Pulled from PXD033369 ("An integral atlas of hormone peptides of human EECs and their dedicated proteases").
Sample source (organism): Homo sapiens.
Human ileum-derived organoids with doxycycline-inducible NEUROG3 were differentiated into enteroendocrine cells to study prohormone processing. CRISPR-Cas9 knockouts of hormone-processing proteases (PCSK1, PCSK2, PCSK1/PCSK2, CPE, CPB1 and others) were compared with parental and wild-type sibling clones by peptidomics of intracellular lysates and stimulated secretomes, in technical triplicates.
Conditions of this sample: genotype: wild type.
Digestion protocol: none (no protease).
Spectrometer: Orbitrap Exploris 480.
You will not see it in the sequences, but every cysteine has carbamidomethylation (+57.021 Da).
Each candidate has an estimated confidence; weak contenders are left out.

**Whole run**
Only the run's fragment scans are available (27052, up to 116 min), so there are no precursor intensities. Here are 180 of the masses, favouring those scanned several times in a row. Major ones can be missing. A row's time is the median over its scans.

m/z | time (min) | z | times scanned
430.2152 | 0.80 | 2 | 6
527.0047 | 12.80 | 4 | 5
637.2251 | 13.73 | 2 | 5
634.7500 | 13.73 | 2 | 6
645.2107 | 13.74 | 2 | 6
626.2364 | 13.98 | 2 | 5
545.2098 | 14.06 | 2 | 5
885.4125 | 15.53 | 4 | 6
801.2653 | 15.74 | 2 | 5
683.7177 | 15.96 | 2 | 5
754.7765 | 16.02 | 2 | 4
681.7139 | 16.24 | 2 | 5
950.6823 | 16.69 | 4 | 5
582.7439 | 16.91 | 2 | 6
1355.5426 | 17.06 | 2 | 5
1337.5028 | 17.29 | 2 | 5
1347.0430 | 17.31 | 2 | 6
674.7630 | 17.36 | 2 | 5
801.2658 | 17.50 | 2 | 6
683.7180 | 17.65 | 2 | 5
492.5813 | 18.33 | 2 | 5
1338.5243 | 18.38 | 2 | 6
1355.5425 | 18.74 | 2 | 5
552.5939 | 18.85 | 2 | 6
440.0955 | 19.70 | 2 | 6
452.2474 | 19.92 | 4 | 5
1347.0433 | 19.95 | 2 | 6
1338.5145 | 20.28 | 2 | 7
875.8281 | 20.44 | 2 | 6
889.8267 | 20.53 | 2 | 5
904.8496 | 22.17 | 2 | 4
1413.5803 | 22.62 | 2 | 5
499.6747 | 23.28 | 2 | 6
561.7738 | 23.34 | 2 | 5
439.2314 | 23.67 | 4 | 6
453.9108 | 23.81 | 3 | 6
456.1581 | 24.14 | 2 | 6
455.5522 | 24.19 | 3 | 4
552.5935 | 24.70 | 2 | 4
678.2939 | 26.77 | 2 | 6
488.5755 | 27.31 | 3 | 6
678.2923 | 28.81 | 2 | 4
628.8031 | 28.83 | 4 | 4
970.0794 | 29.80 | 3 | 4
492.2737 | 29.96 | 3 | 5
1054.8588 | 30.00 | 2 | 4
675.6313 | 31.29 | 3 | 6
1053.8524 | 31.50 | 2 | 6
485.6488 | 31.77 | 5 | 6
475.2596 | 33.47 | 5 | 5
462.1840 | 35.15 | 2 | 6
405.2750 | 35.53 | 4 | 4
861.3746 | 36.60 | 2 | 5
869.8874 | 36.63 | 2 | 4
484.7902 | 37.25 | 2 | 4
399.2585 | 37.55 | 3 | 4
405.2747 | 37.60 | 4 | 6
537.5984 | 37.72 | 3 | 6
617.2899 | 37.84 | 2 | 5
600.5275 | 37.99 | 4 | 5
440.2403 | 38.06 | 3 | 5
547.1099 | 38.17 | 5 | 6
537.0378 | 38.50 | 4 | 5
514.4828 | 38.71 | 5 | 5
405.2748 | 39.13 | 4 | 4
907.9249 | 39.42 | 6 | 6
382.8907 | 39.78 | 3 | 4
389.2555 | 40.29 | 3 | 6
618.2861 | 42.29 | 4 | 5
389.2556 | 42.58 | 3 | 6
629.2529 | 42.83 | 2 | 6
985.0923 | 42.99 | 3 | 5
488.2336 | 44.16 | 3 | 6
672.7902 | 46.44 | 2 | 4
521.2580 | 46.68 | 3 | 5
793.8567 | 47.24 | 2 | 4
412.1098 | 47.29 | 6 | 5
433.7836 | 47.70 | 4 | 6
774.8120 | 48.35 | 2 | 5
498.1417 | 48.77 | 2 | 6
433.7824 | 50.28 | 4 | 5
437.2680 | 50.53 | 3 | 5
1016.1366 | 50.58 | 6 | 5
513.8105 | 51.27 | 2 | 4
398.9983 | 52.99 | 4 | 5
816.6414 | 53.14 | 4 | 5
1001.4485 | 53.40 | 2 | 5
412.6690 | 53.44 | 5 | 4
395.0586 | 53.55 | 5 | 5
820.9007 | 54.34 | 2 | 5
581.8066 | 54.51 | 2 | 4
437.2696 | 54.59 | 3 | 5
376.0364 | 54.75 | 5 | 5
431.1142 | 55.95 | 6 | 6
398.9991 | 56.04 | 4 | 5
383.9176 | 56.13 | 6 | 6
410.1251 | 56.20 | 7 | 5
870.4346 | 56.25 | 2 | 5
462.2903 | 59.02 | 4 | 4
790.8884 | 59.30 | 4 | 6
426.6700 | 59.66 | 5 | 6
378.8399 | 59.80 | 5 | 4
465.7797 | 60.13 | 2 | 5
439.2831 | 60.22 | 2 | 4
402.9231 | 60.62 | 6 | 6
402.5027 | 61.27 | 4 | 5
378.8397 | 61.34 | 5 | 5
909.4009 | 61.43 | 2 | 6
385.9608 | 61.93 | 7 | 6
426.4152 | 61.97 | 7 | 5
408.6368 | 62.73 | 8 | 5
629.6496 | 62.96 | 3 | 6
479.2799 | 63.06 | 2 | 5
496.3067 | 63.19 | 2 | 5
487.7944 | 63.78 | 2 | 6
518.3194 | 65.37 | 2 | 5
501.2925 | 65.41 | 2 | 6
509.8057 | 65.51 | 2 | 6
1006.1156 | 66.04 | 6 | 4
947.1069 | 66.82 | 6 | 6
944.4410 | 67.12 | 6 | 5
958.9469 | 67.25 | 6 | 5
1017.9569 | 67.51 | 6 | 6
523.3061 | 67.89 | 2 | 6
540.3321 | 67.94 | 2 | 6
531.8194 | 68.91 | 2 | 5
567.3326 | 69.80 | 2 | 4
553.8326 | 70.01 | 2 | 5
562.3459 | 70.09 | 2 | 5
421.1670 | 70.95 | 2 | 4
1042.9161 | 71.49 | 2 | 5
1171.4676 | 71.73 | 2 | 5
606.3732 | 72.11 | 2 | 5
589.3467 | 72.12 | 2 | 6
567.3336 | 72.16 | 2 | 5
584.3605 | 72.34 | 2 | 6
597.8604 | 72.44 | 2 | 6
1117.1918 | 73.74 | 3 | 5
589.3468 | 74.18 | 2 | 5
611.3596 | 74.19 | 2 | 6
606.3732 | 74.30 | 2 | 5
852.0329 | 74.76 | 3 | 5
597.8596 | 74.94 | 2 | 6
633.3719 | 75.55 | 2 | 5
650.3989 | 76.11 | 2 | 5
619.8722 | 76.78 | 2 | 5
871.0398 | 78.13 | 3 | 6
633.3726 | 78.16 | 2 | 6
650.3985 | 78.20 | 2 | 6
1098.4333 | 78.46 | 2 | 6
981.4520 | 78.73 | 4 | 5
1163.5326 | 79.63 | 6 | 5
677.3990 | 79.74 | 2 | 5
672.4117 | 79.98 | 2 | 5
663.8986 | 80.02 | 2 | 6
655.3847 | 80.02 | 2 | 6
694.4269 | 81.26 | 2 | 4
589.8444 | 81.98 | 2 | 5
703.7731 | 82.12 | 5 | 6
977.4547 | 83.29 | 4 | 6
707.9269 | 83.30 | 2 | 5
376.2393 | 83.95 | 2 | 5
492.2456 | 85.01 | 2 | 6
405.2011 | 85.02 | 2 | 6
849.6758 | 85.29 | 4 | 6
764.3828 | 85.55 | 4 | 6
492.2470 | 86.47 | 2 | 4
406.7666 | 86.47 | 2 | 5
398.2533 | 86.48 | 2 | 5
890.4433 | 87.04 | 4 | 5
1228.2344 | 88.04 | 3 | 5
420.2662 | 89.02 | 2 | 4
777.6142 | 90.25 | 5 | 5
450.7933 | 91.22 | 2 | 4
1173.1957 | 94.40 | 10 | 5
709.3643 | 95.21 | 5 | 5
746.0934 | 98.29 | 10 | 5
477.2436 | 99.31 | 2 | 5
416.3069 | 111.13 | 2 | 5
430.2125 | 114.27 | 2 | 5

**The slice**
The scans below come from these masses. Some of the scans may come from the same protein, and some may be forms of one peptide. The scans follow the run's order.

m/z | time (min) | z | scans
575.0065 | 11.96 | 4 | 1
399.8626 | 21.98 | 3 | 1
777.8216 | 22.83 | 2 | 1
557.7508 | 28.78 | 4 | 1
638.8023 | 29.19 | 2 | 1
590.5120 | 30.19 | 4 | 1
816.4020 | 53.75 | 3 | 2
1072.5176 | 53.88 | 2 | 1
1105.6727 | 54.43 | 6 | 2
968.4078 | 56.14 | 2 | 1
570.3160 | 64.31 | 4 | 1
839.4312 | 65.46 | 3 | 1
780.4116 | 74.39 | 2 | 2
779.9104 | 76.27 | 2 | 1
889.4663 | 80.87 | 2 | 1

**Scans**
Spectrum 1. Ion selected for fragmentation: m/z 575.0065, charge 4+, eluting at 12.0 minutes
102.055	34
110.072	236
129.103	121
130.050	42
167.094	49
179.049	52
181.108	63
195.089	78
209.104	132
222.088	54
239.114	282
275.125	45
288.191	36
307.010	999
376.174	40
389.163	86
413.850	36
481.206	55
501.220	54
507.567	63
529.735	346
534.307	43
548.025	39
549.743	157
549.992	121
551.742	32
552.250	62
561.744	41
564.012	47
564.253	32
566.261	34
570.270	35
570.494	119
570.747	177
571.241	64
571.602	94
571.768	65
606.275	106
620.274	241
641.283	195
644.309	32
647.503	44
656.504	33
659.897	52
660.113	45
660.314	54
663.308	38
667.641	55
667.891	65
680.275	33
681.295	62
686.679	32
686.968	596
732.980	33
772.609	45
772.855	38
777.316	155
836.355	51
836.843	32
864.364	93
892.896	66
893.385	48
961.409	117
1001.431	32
Interpreted peaks:
179.049 y1+
680.275 y5+
777.316 y6+
389.163 y6++
864.364 y7+
961.409 y8+
481.206 y8++
529.735 y9++
836.355 y13++
892.896 y14++
641.283 y15+++
686.968 y16+++
549.743 y17++++
239.114 b2+
376.174 b3+
551.742 b8++
620.274 b9++
413.850 b9+++
507.567 b12+++
570.494 precursor-H2O++++
570.747 precursor-NH3++++
275.125 internal-HH
102.055 Imm-E
110.072 Imm-H
549.992 y17++++ isotope
Putative peptide: THHHLCCRHPPSPTRDEC (prob. 0.99)

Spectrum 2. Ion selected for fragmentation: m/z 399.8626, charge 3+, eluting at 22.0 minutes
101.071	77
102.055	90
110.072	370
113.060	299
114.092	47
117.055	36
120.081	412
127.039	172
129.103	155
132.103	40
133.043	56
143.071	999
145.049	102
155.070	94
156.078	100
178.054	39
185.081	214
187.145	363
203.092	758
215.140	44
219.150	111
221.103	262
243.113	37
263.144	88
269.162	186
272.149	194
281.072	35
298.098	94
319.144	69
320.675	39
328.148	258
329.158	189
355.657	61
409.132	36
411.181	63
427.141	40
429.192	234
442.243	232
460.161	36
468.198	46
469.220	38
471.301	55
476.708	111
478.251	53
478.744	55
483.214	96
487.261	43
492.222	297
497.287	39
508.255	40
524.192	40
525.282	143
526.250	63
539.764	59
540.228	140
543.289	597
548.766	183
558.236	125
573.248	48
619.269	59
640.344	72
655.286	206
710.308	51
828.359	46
Interpreted peaks:
132.103 y1+
269.162 y2+
429.192 y3+
558.236 y4+
655.286 y5+
328.148 y5++
492.222 y8++
548.766 y9++
215.140 b2+
543.289 b5+
272.149 b5++
640.344 b6+
320.675 b6++
114.092 y1-H2O+
411.181 y3-H2O+
540.228 y4-H2O+
319.144 y5-H2O++
483.214 y8-H2O++
539.764 y9-H2O++
525.282 b5-H2O+
263.144 b5-H2O++
187.145 a2+
298.098 internal-CH
329.158 internal-RGD
409.132 internal-ECH-H2O
427.141 internal-ECH
442.243 internal-IRGD
524.192 internal-PECH
102.055 Imm-E
110.072 Imm-H
133.043 Imm-C(cam)
Putative peptide: TIRGDPECHL (prob. 0.99)

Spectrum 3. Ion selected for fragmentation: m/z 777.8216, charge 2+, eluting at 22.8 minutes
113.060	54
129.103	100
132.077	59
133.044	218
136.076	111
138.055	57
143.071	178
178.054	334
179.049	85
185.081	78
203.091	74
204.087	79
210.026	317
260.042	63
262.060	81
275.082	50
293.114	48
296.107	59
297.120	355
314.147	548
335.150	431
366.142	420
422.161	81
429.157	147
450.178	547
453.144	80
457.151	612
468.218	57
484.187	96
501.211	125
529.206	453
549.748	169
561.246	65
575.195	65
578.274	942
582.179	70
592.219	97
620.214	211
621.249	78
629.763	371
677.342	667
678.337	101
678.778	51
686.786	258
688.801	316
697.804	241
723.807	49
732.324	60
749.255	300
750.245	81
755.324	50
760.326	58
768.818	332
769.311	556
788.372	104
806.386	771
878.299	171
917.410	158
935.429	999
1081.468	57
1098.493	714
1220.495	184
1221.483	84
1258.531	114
Interpreted peaks:
179.049 y1+
335.150 y2+
450.178 y3+
578.274 y4+
677.342 y5+
806.386 y6+
935.429 y7+
468.218 y7++
1098.493 y8+
549.748 y8++
1258.531 y9+
629.763 y9++
686.786 y10++
297.120 b3+
457.151 b4+
620.214 b5+
749.255 b6+
878.299 b7+
1220.495 b10+
688.801 b11++
561.246 y4-NH3+
788.372 y6-H2O+
917.410 y7-H2O+
1081.468 y8-NH3+
621.249 y9-NH3++
429.157 a4+
592.219 a5+
768.818 precursor-H2O++
769.311 precursor-NH3++
275.082 internal-NC
293.114 internal-YE
453.144 internal-CYE
133.044 Imm-C(cam)
136.076 Imm-Y
Putative peptide: [-17.0265]-QANCYEEVKDRC (prob. 0.99)

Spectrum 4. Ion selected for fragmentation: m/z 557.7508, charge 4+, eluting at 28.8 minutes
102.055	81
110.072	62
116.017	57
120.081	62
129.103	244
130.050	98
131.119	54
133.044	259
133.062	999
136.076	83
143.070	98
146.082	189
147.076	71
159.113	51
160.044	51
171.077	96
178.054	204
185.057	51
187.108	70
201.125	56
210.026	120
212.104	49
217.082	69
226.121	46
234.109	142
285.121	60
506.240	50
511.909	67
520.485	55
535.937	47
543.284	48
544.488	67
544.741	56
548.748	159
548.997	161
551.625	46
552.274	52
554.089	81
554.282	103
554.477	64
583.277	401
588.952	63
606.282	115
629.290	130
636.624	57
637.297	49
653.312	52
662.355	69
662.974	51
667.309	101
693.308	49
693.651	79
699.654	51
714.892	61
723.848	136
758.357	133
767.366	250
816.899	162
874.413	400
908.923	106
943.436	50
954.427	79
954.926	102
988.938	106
Interpreted peaks:
133.062 y1+
234.109 y2+
667.309 b10++
723.848 b11++
767.366 b12++
511.909 b12+++
816.899 b13++
874.413 b14++
583.277 b14+++
954.427 b15++
636.624 b15+++
217.082 y2-NH3+
226.121 b2-H2O+
758.357 b12-H2O++
988.938 b16-H2O++
159.113 internal-SV-CO
187.108 internal-SV
201.125 internal-LS
102.055 Imm-E
133.044 Imm-C(cam)
954.926 b15++ isotope
Putative peptide: KDQCDKCREILSVDCSTN (prob. 0.90)

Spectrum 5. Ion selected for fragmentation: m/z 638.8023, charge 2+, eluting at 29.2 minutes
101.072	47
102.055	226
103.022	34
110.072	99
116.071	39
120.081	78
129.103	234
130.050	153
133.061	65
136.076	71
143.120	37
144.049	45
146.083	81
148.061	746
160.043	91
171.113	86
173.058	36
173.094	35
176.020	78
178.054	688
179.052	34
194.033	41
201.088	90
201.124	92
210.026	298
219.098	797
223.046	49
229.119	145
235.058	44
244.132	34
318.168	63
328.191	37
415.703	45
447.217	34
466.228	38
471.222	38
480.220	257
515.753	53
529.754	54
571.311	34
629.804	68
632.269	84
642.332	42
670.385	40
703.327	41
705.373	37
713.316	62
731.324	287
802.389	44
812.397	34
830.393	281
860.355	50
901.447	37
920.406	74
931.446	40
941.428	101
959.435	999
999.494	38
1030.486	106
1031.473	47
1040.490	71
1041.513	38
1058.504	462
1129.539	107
Interpreted peaks:
148.061 y1+
219.098 y2+
318.168 y3+
173.058 b2+
731.324 b7+
830.393 b8+
415.703 b8++
959.435 b9+
480.220 b9++
1058.504 b10+
529.754 b10++
1129.539 b11+
130.050 y1-H2O+
201.088 y2-H2O+
999.494 y9-H2O+
713.316 b7-H2O+
941.428 b9-H2O+
471.222 b9-H2O++
1040.490 b10-H2O+
703.327 a7+
931.446 a9+
629.804 precursor-H2O++
143.120 internal-VA-CO
171.113 internal-VA
201.124 internal-VE-CO
229.119 internal-VE
244.132 internal-DK
102.055 Imm-E
Putative peptide: DGSEDKVVEVAE (prob. 0.99)

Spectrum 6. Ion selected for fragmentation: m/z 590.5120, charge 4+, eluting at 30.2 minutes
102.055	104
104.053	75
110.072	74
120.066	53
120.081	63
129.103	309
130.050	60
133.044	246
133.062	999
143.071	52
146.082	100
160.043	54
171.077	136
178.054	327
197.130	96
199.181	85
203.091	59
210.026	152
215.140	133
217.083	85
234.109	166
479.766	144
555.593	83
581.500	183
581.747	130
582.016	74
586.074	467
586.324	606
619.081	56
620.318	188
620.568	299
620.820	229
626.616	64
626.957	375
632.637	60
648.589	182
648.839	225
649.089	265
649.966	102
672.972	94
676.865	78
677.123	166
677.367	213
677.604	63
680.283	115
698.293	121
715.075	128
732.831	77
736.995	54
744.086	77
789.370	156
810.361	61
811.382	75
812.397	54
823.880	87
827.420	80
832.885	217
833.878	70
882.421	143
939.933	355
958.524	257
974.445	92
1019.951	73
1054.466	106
Compared with scan 4, this peptide measures about 131.04 Da heavier. Recurring here: scan 4's y1+ and y2+. Shifted by that mass, divided by the ion's charge: scan 4's b10++ to 732.831 (b11++ here), b11++ to 789.370 (b12++ here), b12++ to 832.885 (b13++ here), b12+++ to 555.593 (b13+++ here), b13++ to 882.421 (b14++ here).
Interpreted peaks:
133.062 y1+
234.109 y2+
732.831 b11++
789.370 b12++
832.885 b13++
555.593 b13+++
882.421 b14++
939.933 b15++
626.957 b15+++
1019.951 b16++
217.083 y2-NH3+
823.880 b13-H2O++
1054.466 b17-H2O++
102.055 Imm-E
104.053 Imm-M
133.044 Imm-C(cam)
Putative peptide: MKDQCDKCREILSVDCSTN (prob. 0.90)

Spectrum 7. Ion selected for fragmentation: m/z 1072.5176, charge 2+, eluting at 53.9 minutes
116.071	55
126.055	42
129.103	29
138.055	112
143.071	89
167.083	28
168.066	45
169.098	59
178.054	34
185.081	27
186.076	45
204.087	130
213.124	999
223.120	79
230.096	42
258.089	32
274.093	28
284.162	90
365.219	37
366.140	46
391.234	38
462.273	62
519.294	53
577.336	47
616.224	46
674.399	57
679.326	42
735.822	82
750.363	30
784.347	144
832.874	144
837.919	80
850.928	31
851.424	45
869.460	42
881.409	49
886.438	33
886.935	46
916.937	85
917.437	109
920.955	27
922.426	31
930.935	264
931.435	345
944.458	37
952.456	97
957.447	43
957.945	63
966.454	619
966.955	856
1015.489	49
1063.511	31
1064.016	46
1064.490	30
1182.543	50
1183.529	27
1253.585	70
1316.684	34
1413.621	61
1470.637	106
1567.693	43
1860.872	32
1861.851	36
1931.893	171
Interpreted peaks:
116.071 y1+
213.124 y2+
284.162 y3+
577.336 y6+
258.089 b2+
616.224 b5+
1182.543 b10+
1253.585 b11+
1413.621 b12+
1470.637 b13+
735.822 b13++
1567.693 b14+
784.347 b14++
832.874 b15++
881.409 b16++
1860.872 b17+
930.935 b17++
1931.893 b18+
966.454 b18++
365.219 y4-H2O+
886.438 y17-H2O++
886.935 y17-NH3++
922.426 b17-NH3++
957.447 b18-H2O++
957.945 b18-NH3++
230.096 a2+
1063.511 precursor-H2O++
169.098 internal-AP
391.234 internal-PPPV
462.273 internal-PPPVA
931.435 b17++ isotope
966.955 b18++ isotope
1064.016 precursor-H2O++ isotope
Putative peptide: CPPCTPERLAACGPPPVAPP (prob. 0.99)

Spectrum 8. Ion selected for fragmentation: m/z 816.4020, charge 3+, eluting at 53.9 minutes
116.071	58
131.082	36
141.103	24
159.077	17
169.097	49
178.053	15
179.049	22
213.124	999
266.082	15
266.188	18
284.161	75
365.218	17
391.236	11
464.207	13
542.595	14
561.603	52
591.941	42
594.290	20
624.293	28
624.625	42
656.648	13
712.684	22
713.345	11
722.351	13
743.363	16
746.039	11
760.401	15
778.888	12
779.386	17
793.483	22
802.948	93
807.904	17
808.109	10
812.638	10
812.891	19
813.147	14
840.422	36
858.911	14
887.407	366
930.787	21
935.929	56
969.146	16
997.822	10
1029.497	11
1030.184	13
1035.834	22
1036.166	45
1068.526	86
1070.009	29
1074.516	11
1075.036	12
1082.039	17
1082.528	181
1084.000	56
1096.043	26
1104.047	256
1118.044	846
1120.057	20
Relative to scan 7, the neutral mass is about 303.16 Da heavier. Recurring here: that scan's y1+, y2+ and y3+. Shifted by that mass, divided by the ion's charge: scan 7's b13++ to 887.407 (b15++ here), b14++ to 935.929 (b16++ here), b17++ to 1082.528 (b19++ here), b18++ to 1118.044 (b20++ here).
Interpreted peaks:
116.071 y1+
213.124 y2+
284.161 y3+
464.207 b3+
743.363 b12++
778.888 b13++
887.407 b15++
935.929 b16++
1082.528 b19++
1118.044 b20++
365.218 y4-H2O+
141.103 internal-AP-CO
169.097 internal-AP
391.236 internal-PPPV
779.386 b13++ isotope
Putative peptide: FRCPPCTPERLAACGPPPVAPP (prob. 0.90)

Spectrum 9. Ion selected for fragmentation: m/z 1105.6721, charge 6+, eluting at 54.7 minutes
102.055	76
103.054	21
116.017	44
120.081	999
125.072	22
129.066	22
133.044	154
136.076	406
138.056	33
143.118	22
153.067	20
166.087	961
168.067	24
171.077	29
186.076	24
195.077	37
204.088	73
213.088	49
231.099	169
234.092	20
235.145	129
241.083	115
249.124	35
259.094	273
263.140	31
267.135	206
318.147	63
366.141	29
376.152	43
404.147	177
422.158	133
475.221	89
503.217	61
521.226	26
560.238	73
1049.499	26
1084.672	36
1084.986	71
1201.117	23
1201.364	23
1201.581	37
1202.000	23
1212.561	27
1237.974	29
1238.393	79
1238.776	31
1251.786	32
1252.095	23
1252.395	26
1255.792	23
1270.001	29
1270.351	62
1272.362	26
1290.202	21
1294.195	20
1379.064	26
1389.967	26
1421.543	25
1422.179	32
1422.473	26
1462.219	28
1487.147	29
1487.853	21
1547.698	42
Interpreted peaks: nothing assigned
Putative peptide: none found

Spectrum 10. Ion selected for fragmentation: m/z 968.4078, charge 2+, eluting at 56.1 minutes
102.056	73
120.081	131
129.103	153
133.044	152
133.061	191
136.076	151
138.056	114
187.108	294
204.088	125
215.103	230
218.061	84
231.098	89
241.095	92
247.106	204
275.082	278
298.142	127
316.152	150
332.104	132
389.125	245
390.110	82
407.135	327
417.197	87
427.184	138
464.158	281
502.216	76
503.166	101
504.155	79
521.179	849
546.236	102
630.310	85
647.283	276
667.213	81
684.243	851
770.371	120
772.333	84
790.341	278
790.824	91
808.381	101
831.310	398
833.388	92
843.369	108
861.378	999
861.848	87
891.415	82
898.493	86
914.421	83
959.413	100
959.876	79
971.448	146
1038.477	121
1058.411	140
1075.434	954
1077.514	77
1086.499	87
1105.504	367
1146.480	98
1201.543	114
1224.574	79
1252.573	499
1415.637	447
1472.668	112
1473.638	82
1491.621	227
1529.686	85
Interpreted peaks:
133.061 y1+
247.106 y3+
407.135 y4+
464.158 y5+
521.179 y6+
684.243 y7+
831.310 y8+
1075.434 y10+
1146.480 y11+
1491.621 y14+
215.103 b2+
316.152 b3+
502.216 b5+
630.310 b6+
790.341 b7+
861.378 b8+
1105.504 b10+
1252.573 b11+
1415.637 b12+
1472.668 b13+
1529.686 b14+
389.125 y4-H2O+
390.110 y4-NH3+
504.155 y6-NH3+
667.213 y7-NH3+
1058.411 y10-NH3+
298.142 b3-H2O+
427.184 b4-H2O+
772.333 b7-H2O+
843.369 b8-H2O+
187.108 a2+
833.388 a8+
1077.514 a10+
1224.574 a11+
218.061 internal-GC
231.098 internal-TE
275.082 internal-GGC
332.104 internal-GGCG
102.056 Imm-E
120.081 Imm-F
133.044 Imm-C(cam)
136.076 Imm-Y
Putative peptide: DVTEGKCAPFFYGGCGGN (prob. 0.99)

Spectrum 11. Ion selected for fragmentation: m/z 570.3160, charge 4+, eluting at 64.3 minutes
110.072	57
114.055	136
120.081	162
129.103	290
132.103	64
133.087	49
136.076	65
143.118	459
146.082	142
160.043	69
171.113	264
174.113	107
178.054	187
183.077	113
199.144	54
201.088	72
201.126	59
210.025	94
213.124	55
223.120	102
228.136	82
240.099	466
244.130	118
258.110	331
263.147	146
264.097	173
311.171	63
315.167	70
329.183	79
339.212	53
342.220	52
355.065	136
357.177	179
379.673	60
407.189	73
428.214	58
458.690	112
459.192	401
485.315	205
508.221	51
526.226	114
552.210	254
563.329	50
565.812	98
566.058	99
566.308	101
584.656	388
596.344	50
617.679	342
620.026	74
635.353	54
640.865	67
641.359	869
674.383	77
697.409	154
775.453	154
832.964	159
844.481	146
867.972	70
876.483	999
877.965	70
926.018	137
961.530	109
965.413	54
Interpreted peaks:
339.212 y5++
640.865 y10++
697.409 y11++
775.453 y13++
832.964 y14++
876.483 y15++
584.656 y15+++
926.018 y16++
617.679 y16+++
961.530 y17++
641.359 y17+++
674.383 y18+++
114.055 b1+
201.088 b2+
258.110 b3+
357.177 b4+
428.214 b5+
129.103 y1-H2O+
844.481 y15-CH4SO++
867.972 y15-NH3++
183.077 b2-H2O+
240.099 b3-H2O+
329.183 a4+
565.812 precursor-H2O++++
566.058 precursor-NH3++++
143.118 internal-VA-CO
171.113 internal-VA
228.136 internal-GVA
244.130 internal-SGV
315.167 internal-SGVA
120.081 Imm-F
566.308 precursor-NH3++++ isotope
Putative peptide: [+42.0106]-ASGVAVSDGVIKVFNDM[+15.9949]KVRK (prob. 0.99)

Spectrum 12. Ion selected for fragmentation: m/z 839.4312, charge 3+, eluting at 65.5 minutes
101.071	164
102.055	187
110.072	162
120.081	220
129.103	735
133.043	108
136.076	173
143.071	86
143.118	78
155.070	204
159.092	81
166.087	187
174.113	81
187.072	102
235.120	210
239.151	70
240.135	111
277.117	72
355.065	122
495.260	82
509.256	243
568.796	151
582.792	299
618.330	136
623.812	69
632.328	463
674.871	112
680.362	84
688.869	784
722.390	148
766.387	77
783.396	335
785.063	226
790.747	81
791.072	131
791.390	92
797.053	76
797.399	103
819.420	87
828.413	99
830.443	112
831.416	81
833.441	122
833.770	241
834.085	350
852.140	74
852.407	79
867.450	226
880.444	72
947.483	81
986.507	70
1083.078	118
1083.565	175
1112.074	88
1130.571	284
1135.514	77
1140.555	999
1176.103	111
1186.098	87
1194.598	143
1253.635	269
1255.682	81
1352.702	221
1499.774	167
Interpreted peaks:
166.087 y1+
1140.555 y9+
1253.635 y10+
1352.702 y11+
1499.774 y12+
867.450 y14++
986.507 y16++
1130.571 y18++
1194.598 y19++
783.396 b6+
880.444 b7+
509.256 b8++
582.792 b9++
632.328 b10++
688.869 b11++
1083.078 b17++
1176.103 b19++
277.117 y2-H2O+
239.151 b2-H2O+
240.135 b2-NH3+
623.812 b10-NH3++
680.362 b11-NH3++
187.072 internal-GE
235.120 internal-HP
101.071 Imm-Q
102.055 Imm-E
110.072 Imm-H
120.081 Imm-F
133.043 Imm-C(cam)
136.076 Imm-Y
Putative peptide: KQCKTHPHFVIPYRCLVGEF (prob. 0.99)

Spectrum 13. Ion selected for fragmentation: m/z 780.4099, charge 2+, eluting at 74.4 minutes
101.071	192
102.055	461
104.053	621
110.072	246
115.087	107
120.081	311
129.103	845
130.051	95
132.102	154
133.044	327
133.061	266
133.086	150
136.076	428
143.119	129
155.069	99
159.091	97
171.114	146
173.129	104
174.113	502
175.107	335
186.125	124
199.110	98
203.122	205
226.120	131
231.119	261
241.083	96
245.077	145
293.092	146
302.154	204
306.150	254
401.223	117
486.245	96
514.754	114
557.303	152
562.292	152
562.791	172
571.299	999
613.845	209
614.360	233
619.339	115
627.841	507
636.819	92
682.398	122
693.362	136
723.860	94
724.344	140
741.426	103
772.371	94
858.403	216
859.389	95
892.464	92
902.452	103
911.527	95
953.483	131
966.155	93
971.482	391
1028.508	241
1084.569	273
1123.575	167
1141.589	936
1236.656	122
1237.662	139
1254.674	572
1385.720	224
Interpreted peaks:
175.107 y2+
306.150 y3+
245.077 b2+
858.403 b9+
971.482 b10+
486.245 b10++
1084.569 b11+
1141.589 b12+
571.299 b12++
1254.674 b13+
627.841 b13++
1385.720 b14+
693.362 b14++
401.223 y4-H2O+
1123.575 b12-H2O+
562.292 b12-H2O++
1236.656 b13-H2O+
102.055 a1+
143.119 internal-IG-CO
171.114 internal-IG
186.125 internal-KG
203.122 internal-MV-CO
231.119 internal-MV
302.154 internal-GLM
104.053 Imm-M
562.791 b12-H2O++ isotope
1237.662 b13-H2O+ isotope
Putative peptide: EDVGSNKGAIIGLMVG (prob. 0.90)

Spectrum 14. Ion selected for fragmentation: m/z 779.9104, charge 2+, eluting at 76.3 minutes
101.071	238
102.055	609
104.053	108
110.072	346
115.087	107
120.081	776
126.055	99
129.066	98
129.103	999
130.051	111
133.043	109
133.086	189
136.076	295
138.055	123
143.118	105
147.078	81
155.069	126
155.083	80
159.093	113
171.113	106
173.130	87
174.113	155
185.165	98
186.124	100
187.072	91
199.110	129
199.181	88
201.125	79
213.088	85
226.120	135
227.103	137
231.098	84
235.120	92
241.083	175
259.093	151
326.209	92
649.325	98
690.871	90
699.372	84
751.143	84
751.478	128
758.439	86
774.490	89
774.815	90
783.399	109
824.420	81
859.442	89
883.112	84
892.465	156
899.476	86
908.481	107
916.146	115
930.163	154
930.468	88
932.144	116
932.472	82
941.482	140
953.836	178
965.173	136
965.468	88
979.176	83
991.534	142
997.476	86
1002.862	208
Interpreted peaks: nothing assigned
Putative peptide: unassigned

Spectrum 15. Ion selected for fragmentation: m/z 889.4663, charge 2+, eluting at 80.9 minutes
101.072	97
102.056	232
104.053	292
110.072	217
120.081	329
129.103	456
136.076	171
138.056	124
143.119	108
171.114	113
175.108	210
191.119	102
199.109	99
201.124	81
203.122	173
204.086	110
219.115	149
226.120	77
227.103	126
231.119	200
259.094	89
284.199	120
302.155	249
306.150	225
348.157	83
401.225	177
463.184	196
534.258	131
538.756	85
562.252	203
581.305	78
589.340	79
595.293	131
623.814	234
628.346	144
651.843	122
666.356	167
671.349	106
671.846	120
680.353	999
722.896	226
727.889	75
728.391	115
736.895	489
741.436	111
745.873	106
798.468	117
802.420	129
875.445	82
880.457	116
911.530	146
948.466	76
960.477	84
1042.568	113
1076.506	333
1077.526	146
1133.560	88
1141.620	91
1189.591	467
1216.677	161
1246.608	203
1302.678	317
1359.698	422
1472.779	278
Against scan 13, the neutral mass is about 218.11 Da heavier. Shared peaks include scan 13's y2+ and y3+. Shifted by that mass, divided by the ion's charge: that scan's b2+ to 463.184 (b4+ here), b9+ to 1076.506 (b11+ here), b10+ to 1189.591 (b12+ here), b10++ to 595.293 (b12++ here), b11+ to 1302.678 (b13+ here).
Interpreted peaks:
175.108 y2+
306.150 y3+
589.340 y6+
1216.677 y13+
219.115 b2+
348.157 b3+
463.184 b4+
562.252 b5+
1076.506 b11+
538.756 b11++
1189.591 b12+
595.293 b12++
1302.678 b13+
651.843 b13++
1359.698 b14+
680.353 b14++
1472.779 b15+
736.895 b15++
802.420 b16++
401.225 y4-H2O+
671.349 b14-H2O++
671.846 b14-NH3++
727.889 b15-H2O++
191.119 a2+
534.258 a5+
880.457 precursor-H2O++
143.119 internal-IG-CO
171.114 internal-IG
203.122 internal-MV-CO
231.119 internal-MV
284.199 internal-IIG
302.155 internal-GLM
102.056 Imm-E
104.053 Imm-M
120.081 Imm-F
728.391 b15-H2O++ isotope
Putative peptide: FAEDVGSNKGAIIGLMVG (prob. 0.99)

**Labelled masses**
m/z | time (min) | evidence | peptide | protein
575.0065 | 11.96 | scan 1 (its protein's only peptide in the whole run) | THHHLCCRHPPSPTRDEC | ECM1 (rests on one peptide)
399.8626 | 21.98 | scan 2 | TIRGDPECHL | IGFBP2
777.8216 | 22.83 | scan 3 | [-17.0265]-QANCYEEVKDRC | CFL1
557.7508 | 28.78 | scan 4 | KDQCDKCREILSVDCSTN | CLU
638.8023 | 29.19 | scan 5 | DGSEDKVVEVAE | APP
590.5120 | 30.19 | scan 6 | MKDQCDKCREILSVDCSTN | CLU
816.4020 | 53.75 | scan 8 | FRCPPCTPERLAACGPPPVAPP | IGFBP2
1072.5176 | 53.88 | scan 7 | CPPCTPERLAACGPPPVAPP | IGFBP2
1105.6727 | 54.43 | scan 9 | unknown | -
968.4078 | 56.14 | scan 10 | DVTEGKCAPFFYGGCGGN | APP
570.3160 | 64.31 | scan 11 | [+42.0106]-ASGVAVSDGVIKVFNDM[+15.9949]KVRK | CFL1
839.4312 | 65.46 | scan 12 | KQCKTHPHFVIPYRCLVGEF | APP
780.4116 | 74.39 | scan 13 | EDVGSNKGAIIGLMVG | APP
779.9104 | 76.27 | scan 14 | unknown | -
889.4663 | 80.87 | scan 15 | FAEDVGSNKGAIIGLMVG | APP

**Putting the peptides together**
- Scans 2, 7 and 8: 3 peptides of Insulin-like growth factor-binding protein 2 (IGFBP2, P18065). These scans cover residues 40-61 and 299-308 of its 325 residues.
- Scans 3 and 11: 2 peptides of Cofilin-1 (CFL1, P23528). These scans cover residues 2-22 and 136-147 of its 166 residues.
- Scans 4 and 6: 2 peptides of Clusterin (CLU, P10909). These scans cover residues 298-316 of its 449 residues.
- Scans 5, 10, 12, 13 and 15: 5 peptides of Amyloid-beta precursor protein (APP, P05067). These scans cover residues 103-122, 219-230, 310-327 and 691-708 of its 770 residues.